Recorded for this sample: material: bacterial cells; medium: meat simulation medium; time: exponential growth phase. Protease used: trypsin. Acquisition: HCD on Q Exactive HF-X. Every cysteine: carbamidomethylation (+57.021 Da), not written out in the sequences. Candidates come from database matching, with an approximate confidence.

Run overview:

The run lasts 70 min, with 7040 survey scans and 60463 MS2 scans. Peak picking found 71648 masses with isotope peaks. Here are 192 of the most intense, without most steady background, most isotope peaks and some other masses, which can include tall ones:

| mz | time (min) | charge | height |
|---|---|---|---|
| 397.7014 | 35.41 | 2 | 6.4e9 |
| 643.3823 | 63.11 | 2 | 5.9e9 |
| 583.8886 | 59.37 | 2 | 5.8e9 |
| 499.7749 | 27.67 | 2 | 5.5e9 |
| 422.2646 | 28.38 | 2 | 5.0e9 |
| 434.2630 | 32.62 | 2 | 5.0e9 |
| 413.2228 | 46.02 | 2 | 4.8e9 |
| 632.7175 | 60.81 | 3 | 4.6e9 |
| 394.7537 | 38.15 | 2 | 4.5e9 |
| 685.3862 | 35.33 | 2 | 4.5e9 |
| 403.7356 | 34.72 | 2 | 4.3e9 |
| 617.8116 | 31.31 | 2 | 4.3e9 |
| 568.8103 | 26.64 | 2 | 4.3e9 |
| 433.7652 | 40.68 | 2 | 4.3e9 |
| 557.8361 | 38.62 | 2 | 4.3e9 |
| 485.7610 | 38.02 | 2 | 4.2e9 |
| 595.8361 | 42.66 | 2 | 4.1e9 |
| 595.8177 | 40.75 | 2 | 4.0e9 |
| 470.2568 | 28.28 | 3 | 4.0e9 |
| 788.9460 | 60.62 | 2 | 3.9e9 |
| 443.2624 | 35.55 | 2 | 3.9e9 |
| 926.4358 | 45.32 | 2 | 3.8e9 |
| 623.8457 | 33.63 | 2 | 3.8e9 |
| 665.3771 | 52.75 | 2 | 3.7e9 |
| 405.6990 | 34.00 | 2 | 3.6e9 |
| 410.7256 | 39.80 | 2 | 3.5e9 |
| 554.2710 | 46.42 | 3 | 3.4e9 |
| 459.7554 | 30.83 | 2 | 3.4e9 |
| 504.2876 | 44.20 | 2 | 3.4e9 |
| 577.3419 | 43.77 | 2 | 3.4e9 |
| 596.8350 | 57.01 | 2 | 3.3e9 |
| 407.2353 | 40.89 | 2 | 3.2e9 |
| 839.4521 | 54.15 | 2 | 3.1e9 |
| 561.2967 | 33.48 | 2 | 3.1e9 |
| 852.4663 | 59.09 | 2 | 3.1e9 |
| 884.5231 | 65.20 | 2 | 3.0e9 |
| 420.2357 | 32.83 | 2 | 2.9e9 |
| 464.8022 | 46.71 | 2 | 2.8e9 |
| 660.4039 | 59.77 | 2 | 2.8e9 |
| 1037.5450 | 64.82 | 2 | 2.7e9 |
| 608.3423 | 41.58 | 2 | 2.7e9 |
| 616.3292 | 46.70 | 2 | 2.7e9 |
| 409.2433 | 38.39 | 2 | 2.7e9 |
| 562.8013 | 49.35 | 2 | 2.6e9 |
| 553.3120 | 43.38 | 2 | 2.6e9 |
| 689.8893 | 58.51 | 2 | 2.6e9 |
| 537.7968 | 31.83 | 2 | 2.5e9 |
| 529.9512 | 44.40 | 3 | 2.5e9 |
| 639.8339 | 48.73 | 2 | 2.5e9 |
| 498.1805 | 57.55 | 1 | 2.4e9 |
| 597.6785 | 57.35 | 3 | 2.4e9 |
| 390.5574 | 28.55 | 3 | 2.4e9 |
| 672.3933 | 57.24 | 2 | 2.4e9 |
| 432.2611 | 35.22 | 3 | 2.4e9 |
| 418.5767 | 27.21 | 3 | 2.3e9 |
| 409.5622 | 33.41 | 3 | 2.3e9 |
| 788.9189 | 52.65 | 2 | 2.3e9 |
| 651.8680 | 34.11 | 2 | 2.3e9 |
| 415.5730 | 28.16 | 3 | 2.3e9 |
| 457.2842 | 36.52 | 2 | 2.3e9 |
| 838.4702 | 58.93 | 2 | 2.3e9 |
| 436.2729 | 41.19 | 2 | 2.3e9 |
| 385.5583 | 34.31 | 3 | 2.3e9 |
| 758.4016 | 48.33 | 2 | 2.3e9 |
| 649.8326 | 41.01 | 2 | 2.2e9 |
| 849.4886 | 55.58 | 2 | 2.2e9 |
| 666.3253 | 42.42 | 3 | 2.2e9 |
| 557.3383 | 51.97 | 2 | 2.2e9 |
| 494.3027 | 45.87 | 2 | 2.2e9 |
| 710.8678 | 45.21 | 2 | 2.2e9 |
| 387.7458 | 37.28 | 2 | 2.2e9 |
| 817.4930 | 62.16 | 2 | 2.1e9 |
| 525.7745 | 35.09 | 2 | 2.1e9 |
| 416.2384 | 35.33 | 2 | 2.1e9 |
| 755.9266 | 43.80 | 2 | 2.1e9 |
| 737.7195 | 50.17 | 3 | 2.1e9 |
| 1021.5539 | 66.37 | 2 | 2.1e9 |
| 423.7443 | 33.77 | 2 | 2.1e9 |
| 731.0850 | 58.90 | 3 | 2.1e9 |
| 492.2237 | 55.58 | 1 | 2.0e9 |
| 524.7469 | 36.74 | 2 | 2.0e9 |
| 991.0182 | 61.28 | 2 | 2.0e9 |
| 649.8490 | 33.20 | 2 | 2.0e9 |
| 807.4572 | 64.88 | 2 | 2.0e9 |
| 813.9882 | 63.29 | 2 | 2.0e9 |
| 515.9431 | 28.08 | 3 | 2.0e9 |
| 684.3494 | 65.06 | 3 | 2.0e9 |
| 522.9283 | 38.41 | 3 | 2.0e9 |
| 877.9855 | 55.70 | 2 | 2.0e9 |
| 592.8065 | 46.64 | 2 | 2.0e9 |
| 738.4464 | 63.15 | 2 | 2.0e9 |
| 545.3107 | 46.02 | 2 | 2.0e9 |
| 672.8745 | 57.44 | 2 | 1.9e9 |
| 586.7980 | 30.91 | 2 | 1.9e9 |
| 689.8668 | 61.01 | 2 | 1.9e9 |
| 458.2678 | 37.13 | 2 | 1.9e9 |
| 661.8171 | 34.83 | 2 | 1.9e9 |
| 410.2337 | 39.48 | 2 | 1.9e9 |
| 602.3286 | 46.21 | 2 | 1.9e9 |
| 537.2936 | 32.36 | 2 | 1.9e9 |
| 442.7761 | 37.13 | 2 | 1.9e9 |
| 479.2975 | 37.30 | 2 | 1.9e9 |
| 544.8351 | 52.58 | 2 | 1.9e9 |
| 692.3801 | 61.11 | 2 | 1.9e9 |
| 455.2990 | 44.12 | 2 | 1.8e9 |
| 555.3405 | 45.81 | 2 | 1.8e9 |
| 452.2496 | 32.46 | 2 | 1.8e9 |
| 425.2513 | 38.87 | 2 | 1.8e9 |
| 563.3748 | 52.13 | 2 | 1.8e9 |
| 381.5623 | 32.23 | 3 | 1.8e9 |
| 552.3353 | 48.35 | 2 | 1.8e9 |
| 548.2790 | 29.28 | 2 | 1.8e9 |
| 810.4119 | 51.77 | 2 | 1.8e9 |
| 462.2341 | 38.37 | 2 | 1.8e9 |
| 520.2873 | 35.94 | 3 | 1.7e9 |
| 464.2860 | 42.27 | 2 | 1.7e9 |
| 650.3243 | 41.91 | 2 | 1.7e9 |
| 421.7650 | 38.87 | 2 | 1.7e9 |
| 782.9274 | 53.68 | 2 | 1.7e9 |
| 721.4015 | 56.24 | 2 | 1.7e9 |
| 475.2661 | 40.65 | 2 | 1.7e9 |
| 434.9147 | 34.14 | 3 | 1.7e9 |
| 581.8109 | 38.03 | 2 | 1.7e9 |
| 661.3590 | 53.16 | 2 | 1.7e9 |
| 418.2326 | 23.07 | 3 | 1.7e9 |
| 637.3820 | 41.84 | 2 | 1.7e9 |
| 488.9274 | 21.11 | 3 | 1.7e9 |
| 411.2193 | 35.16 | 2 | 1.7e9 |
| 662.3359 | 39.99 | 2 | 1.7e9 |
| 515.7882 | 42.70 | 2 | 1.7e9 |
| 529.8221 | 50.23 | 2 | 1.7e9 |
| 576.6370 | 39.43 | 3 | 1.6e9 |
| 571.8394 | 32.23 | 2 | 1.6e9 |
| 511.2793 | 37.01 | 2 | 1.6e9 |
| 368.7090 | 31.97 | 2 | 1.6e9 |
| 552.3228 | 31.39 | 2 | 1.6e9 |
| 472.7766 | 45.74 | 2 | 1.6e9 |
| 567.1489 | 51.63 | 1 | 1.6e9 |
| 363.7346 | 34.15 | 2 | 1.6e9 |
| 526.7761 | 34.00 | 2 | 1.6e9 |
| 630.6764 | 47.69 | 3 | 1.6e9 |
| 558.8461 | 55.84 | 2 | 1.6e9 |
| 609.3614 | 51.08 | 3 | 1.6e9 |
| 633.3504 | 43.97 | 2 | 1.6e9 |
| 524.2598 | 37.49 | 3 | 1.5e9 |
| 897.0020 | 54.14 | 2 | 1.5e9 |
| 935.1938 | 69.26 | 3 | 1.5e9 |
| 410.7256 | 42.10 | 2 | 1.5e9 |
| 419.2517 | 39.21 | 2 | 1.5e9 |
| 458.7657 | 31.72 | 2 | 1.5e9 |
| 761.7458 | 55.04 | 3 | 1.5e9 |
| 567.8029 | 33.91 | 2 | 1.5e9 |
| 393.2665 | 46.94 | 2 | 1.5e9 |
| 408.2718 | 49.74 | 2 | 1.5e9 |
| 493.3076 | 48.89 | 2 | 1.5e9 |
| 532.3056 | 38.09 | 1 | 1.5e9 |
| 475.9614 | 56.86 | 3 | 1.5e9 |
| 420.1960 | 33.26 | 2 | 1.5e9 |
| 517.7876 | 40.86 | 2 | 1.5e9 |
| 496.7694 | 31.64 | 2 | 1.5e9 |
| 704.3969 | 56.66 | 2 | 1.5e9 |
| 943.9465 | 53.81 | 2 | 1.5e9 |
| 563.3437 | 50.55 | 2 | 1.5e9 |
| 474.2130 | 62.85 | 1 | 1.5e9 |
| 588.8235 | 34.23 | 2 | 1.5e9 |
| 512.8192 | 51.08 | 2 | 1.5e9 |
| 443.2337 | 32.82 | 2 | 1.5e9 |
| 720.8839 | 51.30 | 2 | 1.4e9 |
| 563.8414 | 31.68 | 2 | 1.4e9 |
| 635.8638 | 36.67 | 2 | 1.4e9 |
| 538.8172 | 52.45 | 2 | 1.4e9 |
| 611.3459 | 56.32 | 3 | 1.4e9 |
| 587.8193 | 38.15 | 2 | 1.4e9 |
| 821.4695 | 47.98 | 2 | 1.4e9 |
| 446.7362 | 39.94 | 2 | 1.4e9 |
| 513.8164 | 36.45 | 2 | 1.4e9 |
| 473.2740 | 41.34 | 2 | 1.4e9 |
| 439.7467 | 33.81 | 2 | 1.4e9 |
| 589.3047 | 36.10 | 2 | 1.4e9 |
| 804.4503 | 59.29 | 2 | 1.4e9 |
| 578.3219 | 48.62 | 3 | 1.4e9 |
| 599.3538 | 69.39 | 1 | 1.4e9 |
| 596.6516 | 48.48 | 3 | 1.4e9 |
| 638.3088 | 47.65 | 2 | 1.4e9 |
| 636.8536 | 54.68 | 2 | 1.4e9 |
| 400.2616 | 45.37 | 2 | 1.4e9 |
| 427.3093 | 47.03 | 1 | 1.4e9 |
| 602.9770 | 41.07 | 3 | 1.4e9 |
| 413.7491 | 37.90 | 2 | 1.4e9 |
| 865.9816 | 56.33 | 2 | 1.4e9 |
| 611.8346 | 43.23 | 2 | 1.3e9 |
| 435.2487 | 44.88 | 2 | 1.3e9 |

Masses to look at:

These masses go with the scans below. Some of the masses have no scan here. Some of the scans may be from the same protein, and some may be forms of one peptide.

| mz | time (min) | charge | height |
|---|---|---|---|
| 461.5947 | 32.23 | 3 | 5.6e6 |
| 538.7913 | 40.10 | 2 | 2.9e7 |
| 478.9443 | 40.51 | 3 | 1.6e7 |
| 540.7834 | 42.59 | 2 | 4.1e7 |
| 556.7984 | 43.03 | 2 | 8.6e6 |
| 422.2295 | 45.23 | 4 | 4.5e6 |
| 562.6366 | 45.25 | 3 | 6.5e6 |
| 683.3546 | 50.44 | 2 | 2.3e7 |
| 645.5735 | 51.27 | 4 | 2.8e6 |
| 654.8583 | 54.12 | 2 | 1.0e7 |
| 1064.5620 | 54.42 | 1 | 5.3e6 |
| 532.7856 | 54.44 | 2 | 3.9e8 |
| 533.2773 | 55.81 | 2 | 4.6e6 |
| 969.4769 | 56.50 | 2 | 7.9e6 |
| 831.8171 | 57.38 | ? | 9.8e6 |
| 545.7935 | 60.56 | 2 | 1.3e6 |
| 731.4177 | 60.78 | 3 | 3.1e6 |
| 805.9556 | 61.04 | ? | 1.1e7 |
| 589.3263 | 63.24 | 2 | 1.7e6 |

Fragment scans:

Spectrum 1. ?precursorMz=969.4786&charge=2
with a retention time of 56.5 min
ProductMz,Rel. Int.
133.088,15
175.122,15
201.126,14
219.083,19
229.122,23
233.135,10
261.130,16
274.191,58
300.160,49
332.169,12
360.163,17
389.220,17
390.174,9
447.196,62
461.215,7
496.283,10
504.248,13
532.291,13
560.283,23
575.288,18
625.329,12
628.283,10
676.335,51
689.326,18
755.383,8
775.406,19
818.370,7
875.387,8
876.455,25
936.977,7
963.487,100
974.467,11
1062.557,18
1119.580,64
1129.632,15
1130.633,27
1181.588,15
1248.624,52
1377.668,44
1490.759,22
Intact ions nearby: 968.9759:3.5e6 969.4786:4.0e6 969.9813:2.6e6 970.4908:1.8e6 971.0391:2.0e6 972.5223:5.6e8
Interpreted peaks:
- 175.12: y1
- 201.13: a2
- 219.08: internal AM[Oxidation]
- 229.12: b2
- 233.14: internal M[Oxidation]L-28
- 261.13: internal M[Oxidation]L
- 274.19: y2
- 300.16: b3
- 332.17: internal LAM[Oxidation]
- 389.22: y3
- 390.17: internal M[Oxidation]LE
- 447.20: b4
- 461.22: internal AM[Oxidation]LE
- 496.28: b5-64
- 504.25: y4
- 532.29: a5
- 560.28: b5
- 575.29: y5
- 625.33: b6-64
- 676.34: y6
- 689.33: b6
- 775.41: y7
- 818.37: b7
- 875.39: b8
- 876.46: y8
- 936.98: parent-64(2+)
- 963.49: y9
- 974.47: b9
- 1062.56: y10
- 1119.58: y11
- 1248.62: y12
- 1377.67: y13
- 1490.76: y14
Proposed sequence: DLAM[Oxidation]LEEGVSTVTADDVR at M+1
Certainty: 90%

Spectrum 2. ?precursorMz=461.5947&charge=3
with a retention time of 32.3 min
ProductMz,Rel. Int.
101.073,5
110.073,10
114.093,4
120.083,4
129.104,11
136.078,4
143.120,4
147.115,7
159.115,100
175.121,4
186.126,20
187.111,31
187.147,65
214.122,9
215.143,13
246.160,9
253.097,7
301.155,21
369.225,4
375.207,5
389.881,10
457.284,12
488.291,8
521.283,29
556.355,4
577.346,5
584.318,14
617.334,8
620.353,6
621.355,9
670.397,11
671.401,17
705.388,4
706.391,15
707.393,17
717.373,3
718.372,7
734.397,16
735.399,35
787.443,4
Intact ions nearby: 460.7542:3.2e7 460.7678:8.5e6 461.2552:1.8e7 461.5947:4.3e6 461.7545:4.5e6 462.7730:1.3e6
Interpreted peaks:
- 110.07: imm. H
- 175.12: y1
- 187.15: a2
- 215.14: b2
- 246.16: y2
- 301.16: internal DKG
- 375.21: y3
- 389.88: y10(3+)
- 488.29: y4
- 584.32: y10(2+)
- 617.33: y5
- 787.44: y7
Proposed sequence: TLHDKGIELEAR at M+1
Certainty: 95%

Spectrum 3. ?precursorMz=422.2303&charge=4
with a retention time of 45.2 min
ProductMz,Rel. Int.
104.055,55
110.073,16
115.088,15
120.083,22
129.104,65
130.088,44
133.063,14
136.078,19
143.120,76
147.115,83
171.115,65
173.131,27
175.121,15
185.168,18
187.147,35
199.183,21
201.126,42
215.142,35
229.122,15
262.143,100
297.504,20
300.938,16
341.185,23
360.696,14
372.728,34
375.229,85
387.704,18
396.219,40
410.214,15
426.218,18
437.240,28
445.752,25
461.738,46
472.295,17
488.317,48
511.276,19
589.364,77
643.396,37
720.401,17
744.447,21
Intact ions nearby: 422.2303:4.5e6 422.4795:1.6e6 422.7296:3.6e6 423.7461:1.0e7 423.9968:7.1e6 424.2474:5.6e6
Interpreted peaks:
- 104.06: imm. M
- 110.07: imm. H
- 129.10: y1-18
- 130.09: y1-17
- 143.12: a2
- 147.12: y1
- 171.12: b2
- 187.15: internal TL-28
- 201.13: internal LD-28
- 215.14: internal TL
- 229.12: internal LD
- 262.14: y2
- 375.23: y3
- 488.32: y4
- 589.36: y5
- 720.40: y6
Proposed sequence: VAADHKVNMMTLLDK
Certainty: 99%

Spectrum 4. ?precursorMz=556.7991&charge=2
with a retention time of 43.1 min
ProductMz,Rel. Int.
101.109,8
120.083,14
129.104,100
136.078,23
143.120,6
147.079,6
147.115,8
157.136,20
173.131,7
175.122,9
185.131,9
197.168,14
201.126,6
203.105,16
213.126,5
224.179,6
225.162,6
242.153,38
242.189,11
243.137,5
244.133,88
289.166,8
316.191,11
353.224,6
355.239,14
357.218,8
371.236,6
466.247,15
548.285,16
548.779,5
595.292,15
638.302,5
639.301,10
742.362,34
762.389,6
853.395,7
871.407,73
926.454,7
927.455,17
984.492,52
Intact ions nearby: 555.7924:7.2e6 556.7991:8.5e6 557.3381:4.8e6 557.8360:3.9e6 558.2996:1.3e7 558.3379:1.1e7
Interpreted peaks:
- 101.11: a1
- 120.08: imm. F
- 175.12: y1
- 224.18: b2-18
- 225.16: b2-17
- 242.19: b2
- 353.22: b3-18
- 371.24: b3
- 466.25: y4
- 548.29: parent-17(2+)
- 595.29: y5
- 742.36: y6
- 853.40: y7-18
- 871.41: y7
- 984.49: y8
Proposed sequence: KLEFEFSGR
Certainty: 99%

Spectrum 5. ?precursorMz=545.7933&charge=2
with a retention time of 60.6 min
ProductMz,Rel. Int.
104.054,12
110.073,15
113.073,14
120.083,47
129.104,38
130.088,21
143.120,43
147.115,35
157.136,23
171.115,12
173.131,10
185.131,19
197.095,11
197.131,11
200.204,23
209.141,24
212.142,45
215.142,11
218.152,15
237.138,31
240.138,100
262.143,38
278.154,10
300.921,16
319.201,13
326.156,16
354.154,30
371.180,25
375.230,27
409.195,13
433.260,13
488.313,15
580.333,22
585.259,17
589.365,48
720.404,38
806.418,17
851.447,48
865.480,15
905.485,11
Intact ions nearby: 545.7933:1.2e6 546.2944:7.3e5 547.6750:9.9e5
Relative to scan 3, this peptide measures about 595.32 Da lighter. Shared peaks include scan 3's y1, y2, y3, y4, y5 and y6.
Interpreted peaks:
- 104.05: imm. M
- 129.10: y1-18
- 130.09: y1-17
- 147.12: y1
- 197.13: internal TL-18
- 212.14: a2
- 215.14: internal TL
- 240.14: b2
- 262.14: y2
- 354.15: b3-17
- 371.18: b3
- 375.23: y3
- 488.31: y4
- 585.26: b5-18
- 589.37: y5
- 720.40: y6
- 851.45: y7
Proposed sequence: [Delta:H(2)C(2)]-VNMMTLLDK
Certainty: 85%

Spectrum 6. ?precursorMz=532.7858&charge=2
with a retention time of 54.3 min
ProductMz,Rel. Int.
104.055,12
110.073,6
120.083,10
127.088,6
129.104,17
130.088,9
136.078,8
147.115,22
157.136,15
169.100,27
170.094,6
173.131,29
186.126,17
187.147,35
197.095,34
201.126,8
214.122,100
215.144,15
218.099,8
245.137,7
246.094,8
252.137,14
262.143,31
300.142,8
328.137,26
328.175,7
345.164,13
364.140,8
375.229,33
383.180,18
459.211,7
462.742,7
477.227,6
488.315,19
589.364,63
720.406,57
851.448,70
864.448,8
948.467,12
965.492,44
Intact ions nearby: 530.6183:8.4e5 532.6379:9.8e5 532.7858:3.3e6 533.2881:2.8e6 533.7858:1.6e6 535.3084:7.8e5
Relative to scan 5, the neutral mass is about 26.02 Da lighter. Recurring here: scan 5's y1, y2, y3, y4, y5, y6 and y7. Moved by the same mass: scan 5's b2 to 214.12, b3 to 345.16.
Interpreted peaks:
- 104.06: imm. M
- 129.10: y1-18
- 130.09: y1-17
- 147.12: y1
- 186.13: a2
- 187.15: internal TL-28
- 197.10: b2-17
- 214.12: b2
- 215.14: internal TL
- 218.10: internal NM-28
- 246.09: internal NM
- 262.14: y2
- 328.14: b3-17
- 345.16: b3
- 364.14: internal MMT
- 375.23: y3
- 477.23: internal MMTL
- 488.32: y4
- 589.36: y5
- 720.41: y6
- 851.45: y7
- 948.47: y8-17
- 965.49: y8
Proposed sequence: VNMMTLLDK
Certainty: 99%

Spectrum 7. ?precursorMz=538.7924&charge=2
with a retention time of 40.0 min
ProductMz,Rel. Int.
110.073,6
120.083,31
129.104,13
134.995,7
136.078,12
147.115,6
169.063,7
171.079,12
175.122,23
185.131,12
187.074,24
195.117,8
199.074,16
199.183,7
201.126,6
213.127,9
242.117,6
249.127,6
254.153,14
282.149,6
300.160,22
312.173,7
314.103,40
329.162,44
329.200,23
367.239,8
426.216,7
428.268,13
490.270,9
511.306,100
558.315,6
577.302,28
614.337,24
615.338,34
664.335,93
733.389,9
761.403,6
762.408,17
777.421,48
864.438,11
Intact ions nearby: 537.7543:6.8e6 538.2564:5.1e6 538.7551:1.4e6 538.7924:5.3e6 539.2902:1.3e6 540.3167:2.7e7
Interpreted peaks:
- 169.06: b2-18
- 175.12: y1
- 187.07: b2
- 282.15: b3-18
- 300.16: b3
- 490.27: y4
- 577.30: y5
- 664.34: y6
- 777.42: y7
Proposed sequence: EGIISSSIDR
Certainty: 99%

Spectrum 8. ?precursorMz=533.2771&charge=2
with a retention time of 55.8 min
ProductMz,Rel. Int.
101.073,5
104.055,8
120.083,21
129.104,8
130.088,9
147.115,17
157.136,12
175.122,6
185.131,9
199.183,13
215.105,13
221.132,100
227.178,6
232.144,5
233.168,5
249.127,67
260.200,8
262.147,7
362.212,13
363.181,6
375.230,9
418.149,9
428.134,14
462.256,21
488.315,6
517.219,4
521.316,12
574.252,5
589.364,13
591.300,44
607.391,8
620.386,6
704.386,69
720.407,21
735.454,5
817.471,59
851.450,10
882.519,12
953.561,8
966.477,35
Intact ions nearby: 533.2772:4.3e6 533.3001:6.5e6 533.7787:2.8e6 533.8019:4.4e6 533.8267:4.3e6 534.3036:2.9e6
Compared with scan 6, the neutral mass is about 0.98 Da heavier. Recurring here: that scan's y1, y2, y3, y4, y5, y6 and y7. Shifted by that mass: scan 6's b2 to 215.11, y8 to 966.48.
Interpreted peaks:
- 104.06: imm. M
- 129.10: y1-18
- 130.09: y1-17
- 147.12: y1
- 215.11: b2
- 262.15: y2
- 375.23: y3
- 488.32: y4
- 589.36: y5
- 720.41: y6
- 851.45: y7
- 966.48: y8
Proposed sequence: VN[Deamidated]MMTLLDK
Certainty: 99%

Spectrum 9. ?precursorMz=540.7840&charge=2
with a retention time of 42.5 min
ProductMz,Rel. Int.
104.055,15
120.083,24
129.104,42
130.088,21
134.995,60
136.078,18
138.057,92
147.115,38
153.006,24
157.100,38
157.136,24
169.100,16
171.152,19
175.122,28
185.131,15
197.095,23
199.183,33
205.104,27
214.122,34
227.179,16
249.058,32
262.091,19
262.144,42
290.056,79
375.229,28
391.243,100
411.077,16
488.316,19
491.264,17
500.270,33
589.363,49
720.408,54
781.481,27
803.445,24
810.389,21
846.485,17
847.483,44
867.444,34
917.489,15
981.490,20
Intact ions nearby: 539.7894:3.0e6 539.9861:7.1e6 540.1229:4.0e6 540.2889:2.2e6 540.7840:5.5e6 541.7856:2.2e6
Compared with scan 6, the neutral mass is about 16.00 Da heavier. Shared peaks include that scan's b2, y1, y2, y3, y4, y5 and y6. Shifted by that mass: that scan's y7 to 867.44, y8 to 981.49.
Interpreted peaks:
- 104.06: imm. M
- 129.10: y1-18
- 130.09: y1-17
- 147.12: y1
- 197.10: b2-17
- 214.12: b2
- 262.14: y2
- 375.23: y3
- 488.32: y4
- 589.36: y5
- 720.41: y6
- 803.45: y7-64
- 867.44: y7
- 917.49: y8-64
- 981.49: y8
Proposed sequence: VNM[Oxidation]MTLLDK
Certainty: 95%

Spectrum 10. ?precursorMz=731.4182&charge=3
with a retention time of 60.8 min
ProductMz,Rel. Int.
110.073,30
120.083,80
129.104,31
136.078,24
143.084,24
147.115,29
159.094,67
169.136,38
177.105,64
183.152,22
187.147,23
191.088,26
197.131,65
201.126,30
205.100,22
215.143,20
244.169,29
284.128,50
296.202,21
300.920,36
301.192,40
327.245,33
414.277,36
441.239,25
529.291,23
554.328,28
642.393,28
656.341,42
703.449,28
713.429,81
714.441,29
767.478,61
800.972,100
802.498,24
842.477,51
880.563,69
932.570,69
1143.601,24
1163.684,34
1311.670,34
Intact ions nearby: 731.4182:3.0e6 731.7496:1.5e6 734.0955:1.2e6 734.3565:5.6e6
Interpreted peaks: nothing assigned
Proposed sequence: unidentified

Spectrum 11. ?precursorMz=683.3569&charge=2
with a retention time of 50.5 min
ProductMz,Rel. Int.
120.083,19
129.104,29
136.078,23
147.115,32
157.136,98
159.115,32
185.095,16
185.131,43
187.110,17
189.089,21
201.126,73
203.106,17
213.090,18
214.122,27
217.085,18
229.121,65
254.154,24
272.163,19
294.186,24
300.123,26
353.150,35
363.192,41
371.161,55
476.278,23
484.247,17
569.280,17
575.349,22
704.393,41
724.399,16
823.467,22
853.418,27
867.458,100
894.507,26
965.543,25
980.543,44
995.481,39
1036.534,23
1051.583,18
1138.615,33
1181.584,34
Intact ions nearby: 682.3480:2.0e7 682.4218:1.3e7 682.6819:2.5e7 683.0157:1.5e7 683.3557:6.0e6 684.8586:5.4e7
Interpreted peaks:
- 120.08: imm. F
- 129.10: y1-18
- 147.12: y1
- 157.14: a2
- 185.13: b2
- 254.15: b3-18
- 272.16: b3
- 294.19: y2
- 995.48: y9
- 1181.58: y11
Proposed sequence: AISVDDTDIAAFK
Certainty: 85%

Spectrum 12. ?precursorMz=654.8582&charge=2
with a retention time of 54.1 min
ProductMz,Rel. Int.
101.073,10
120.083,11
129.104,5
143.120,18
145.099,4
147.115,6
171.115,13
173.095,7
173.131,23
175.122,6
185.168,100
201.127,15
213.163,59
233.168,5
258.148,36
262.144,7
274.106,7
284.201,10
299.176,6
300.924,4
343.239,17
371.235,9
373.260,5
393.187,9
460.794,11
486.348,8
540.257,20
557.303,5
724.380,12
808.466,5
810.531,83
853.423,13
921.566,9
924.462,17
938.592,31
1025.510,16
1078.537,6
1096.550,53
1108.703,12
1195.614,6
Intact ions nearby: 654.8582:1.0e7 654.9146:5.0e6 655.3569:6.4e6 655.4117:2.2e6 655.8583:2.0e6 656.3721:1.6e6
Interpreted peaks:
- 120.08: imm. F
- 129.10: y1-18
- 143.12: internal VA-28
- 145.10: internal AT-28
- 147.12: y1
- 171.12: internal VA
- 173.10: internal AT
- 185.17: a2
- 213.16: b2
- 262.14: y2
- 284.20: b3
- 393.19: y3
- 540.26: y4
- 724.38: y6
- 853.42: y7
- 924.46: y8
- 1025.51: y9
- 1078.54: y10-18
- 1096.55: y10
- 1195.61: y11
Proposed sequence: IVATAEALFMDK
Certainty: 99%
Another precursor seems to contribute: SLGIQPNILVVR, charge 2, m/z 654.91; its peaks: y1 175.12, b2 201.13, b3 258.15, b4 371.24, y3 373.26, y4 486.35, y7 810.53, y8 938.59, y10 1108.70

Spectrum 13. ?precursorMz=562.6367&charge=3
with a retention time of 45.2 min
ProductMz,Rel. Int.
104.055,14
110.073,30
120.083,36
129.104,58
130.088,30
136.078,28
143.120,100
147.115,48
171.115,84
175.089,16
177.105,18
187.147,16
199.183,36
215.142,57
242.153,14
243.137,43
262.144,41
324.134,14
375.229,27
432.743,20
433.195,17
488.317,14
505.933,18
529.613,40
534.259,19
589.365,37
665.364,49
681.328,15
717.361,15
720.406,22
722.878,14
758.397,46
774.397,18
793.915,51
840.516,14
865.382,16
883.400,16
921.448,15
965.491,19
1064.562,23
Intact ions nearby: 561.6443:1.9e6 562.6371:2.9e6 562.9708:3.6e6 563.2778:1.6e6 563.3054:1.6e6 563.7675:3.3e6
The same neutral mass as scan 3, at another charge and at about the same time. Recurring here: scan 3's b2, y1, y2, y3, y4, y5 and y6.
Interpreted peaks:
- 104.06: imm. M
- 110.07: imm. H
- 129.10: y1-18
- 130.09: y1-17
- 143.12: a2
- 147.12: y1
- 171.12: b2
- 187.15: internal TL-28
- 215.14: internal TL
- 242.15: b3
- 262.14: y2
- 324.13: internal ADH
- 375.23: y3
- 488.32: y4
- 505.93: y13(3+)
- 529.61: y14(3+)
- 589.37: y5
- 665.36: y11(2+)
- 720.41: y6
- 722.88: y12(2+)
- 758.40: y13(2+)
- 793.92: y14(2+)
- 965.49: y8
- 1064.56: y9
Proposed sequence: VAADHKVNMMTLLDK
Certainty: 99%

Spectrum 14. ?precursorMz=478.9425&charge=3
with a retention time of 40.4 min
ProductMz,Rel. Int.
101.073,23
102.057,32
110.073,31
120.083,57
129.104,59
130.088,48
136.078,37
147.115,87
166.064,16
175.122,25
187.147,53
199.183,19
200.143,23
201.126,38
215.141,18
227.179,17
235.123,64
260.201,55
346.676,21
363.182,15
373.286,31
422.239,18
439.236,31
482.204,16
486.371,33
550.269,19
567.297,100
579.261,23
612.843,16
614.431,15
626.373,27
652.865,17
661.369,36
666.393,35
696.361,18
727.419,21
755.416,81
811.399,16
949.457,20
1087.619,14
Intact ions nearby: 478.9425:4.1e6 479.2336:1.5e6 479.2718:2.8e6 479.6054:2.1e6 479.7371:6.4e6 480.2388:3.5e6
Interpreted peaks:
- 101.07: imm. Q
- 102.06: imm. E
- 110.07: imm. H
- 129.10: y1-18
- 130.09: y1-17
- 147.12: y1
- 187.15: y3(2+)
- 260.20: y2
- 346.68: b6(2+)
- 363.18: internal PHQ
- 373.29: y3
- 482.20: internal HQTD
- 486.37: y4
- 579.26: internal PHQTD
- 612.84: y10(2+)
- 614.43: y5
- 661.37: y11(2+)
- 949.46: b8
- 1087.62: y9
Proposed sequence: LPHQTDEQLLIK
Certainty: 99%

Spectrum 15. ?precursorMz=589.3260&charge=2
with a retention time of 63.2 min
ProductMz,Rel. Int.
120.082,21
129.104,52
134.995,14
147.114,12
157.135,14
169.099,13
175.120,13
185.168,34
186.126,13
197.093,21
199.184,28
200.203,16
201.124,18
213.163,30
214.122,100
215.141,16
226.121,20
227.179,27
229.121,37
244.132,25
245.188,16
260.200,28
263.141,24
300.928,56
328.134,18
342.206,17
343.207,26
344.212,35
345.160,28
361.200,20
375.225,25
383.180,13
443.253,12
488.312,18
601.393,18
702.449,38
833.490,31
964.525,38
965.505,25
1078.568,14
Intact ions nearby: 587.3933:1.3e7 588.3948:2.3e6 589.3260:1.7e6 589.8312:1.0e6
Against scan 6, the neutral mass is about 113.08 Da heavier. The peaks in common include that scan's b2 and b3. Shifted by that mass: scan 6's y1 to 260.20 (y2 here), y2 to 375.23 (y3 here), y3 to 488.31 (y4 here), y4 to 601.39 (y5 here), y5 to 702.45 (y6 here).
Interpreted peaks:
- 186.13: a2
- 197.09: b2-17
- 201.12: internal LD-28
- 214.12: b2
- 215.14: internal TL
- 227.18: internal LL
- 229.12: internal LD
- 244.13: internal DK
- 260.20: y2
- 328.13: b3-17
- 342.21: internal LLD
- 343.21: y6-17(2+)
- 345.16: b3
- 375.23: y3
- 443.25: internal TLLD
- 488.31: y4
- 601.39: y5
- 702.45: y6
- 833.49: y7
- 964.53: y8
- 1078.57: y9
Proposed sequence: VNMMTLLDKI
Certainty: 99%

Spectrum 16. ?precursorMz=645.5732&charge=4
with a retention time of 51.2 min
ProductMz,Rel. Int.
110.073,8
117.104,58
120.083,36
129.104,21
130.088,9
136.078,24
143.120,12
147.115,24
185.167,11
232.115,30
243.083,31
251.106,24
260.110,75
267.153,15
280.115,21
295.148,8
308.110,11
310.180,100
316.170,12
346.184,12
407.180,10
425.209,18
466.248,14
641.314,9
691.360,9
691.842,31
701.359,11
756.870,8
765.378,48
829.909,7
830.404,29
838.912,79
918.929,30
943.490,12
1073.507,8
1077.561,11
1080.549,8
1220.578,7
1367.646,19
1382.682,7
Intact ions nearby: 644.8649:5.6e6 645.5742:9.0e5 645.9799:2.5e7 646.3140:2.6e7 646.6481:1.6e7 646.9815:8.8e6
Interpreted peaks:
- 110.07: imm. H
- 120.08: imm. F
- 136.08: imm. Y
- 251.11: a2
- 346.18: y6(2+)
- 466.25: y4
- 641.31: parent-17(4+)
- 691.36: y6
- 756.87: b13(2+)
Proposed sequence: DYPGYIHTVEHSIYVNPQFSGR
Certainty: 60%

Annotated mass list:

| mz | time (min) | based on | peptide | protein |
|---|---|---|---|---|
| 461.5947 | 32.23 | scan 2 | TLHDKGIELEAR at M+1 | levE |
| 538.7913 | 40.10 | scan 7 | EGIISSSIDR | Heme-degrading monooxygenase IsdG (A0A1D2LU95) |
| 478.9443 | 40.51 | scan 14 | LPHQTDEQLLIK | Putative TetR family transcriptional regulator (A0A1D2LHV7) |
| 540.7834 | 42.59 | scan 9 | VNM[Oxidation]MTLLDK | levE |
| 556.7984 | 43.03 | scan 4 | KLEFEFSGR | N-acetyltransferase (A0A1D2L9X4) |
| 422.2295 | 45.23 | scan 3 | VAADHKVNMMTLLDK | levE |
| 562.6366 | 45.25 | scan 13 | VAADHKVNMMTLLDK | levE |
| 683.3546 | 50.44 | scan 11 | AISVDDTDIAAFK | levE |
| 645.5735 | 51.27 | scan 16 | DYPGYIHTVEHSIYVNPQFSGR (uncertain) | N-acetyltransferase (A0A1D2L9X4), if the peptide is right |
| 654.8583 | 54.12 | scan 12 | IVATAEALFMDK | Putative TetR family transcriptional regulator (A0A1D2LHV7) |
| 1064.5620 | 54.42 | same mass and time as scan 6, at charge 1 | VNMMTLLDK | levE |
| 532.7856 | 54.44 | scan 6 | VNMMTLLDK | levE |
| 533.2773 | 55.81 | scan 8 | VN[Deamidated]MMTLLDK | levE |
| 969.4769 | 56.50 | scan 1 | DLAM[Oxidation]LEEGVSTVTADDVR at M+1 | dat |
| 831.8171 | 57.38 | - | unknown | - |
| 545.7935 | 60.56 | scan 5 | [Delta:H(2)C(2)]-VNMMTLLDK | levE |
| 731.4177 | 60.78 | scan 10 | unknown | - |
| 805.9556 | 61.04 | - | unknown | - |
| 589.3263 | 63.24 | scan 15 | VNMMTLLDKI | levE |

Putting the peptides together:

- Scans 2, 3, 5, 6, 8, 9, 11, 13 and 15: 5 peptides of Fructose-specific PTS enzymes: IIB component (levE, A0A2X0QLZ7). These scans cover residues 119-143 and 145-160 of its 161 residues.
- Scans 12 and 14: 2 peptides of Putative TetR family transcriptional regulator (BTBSAS_210011, A0A1D2LHV7). These scans cover residues 18-29 and 174-185 of its 198 residues.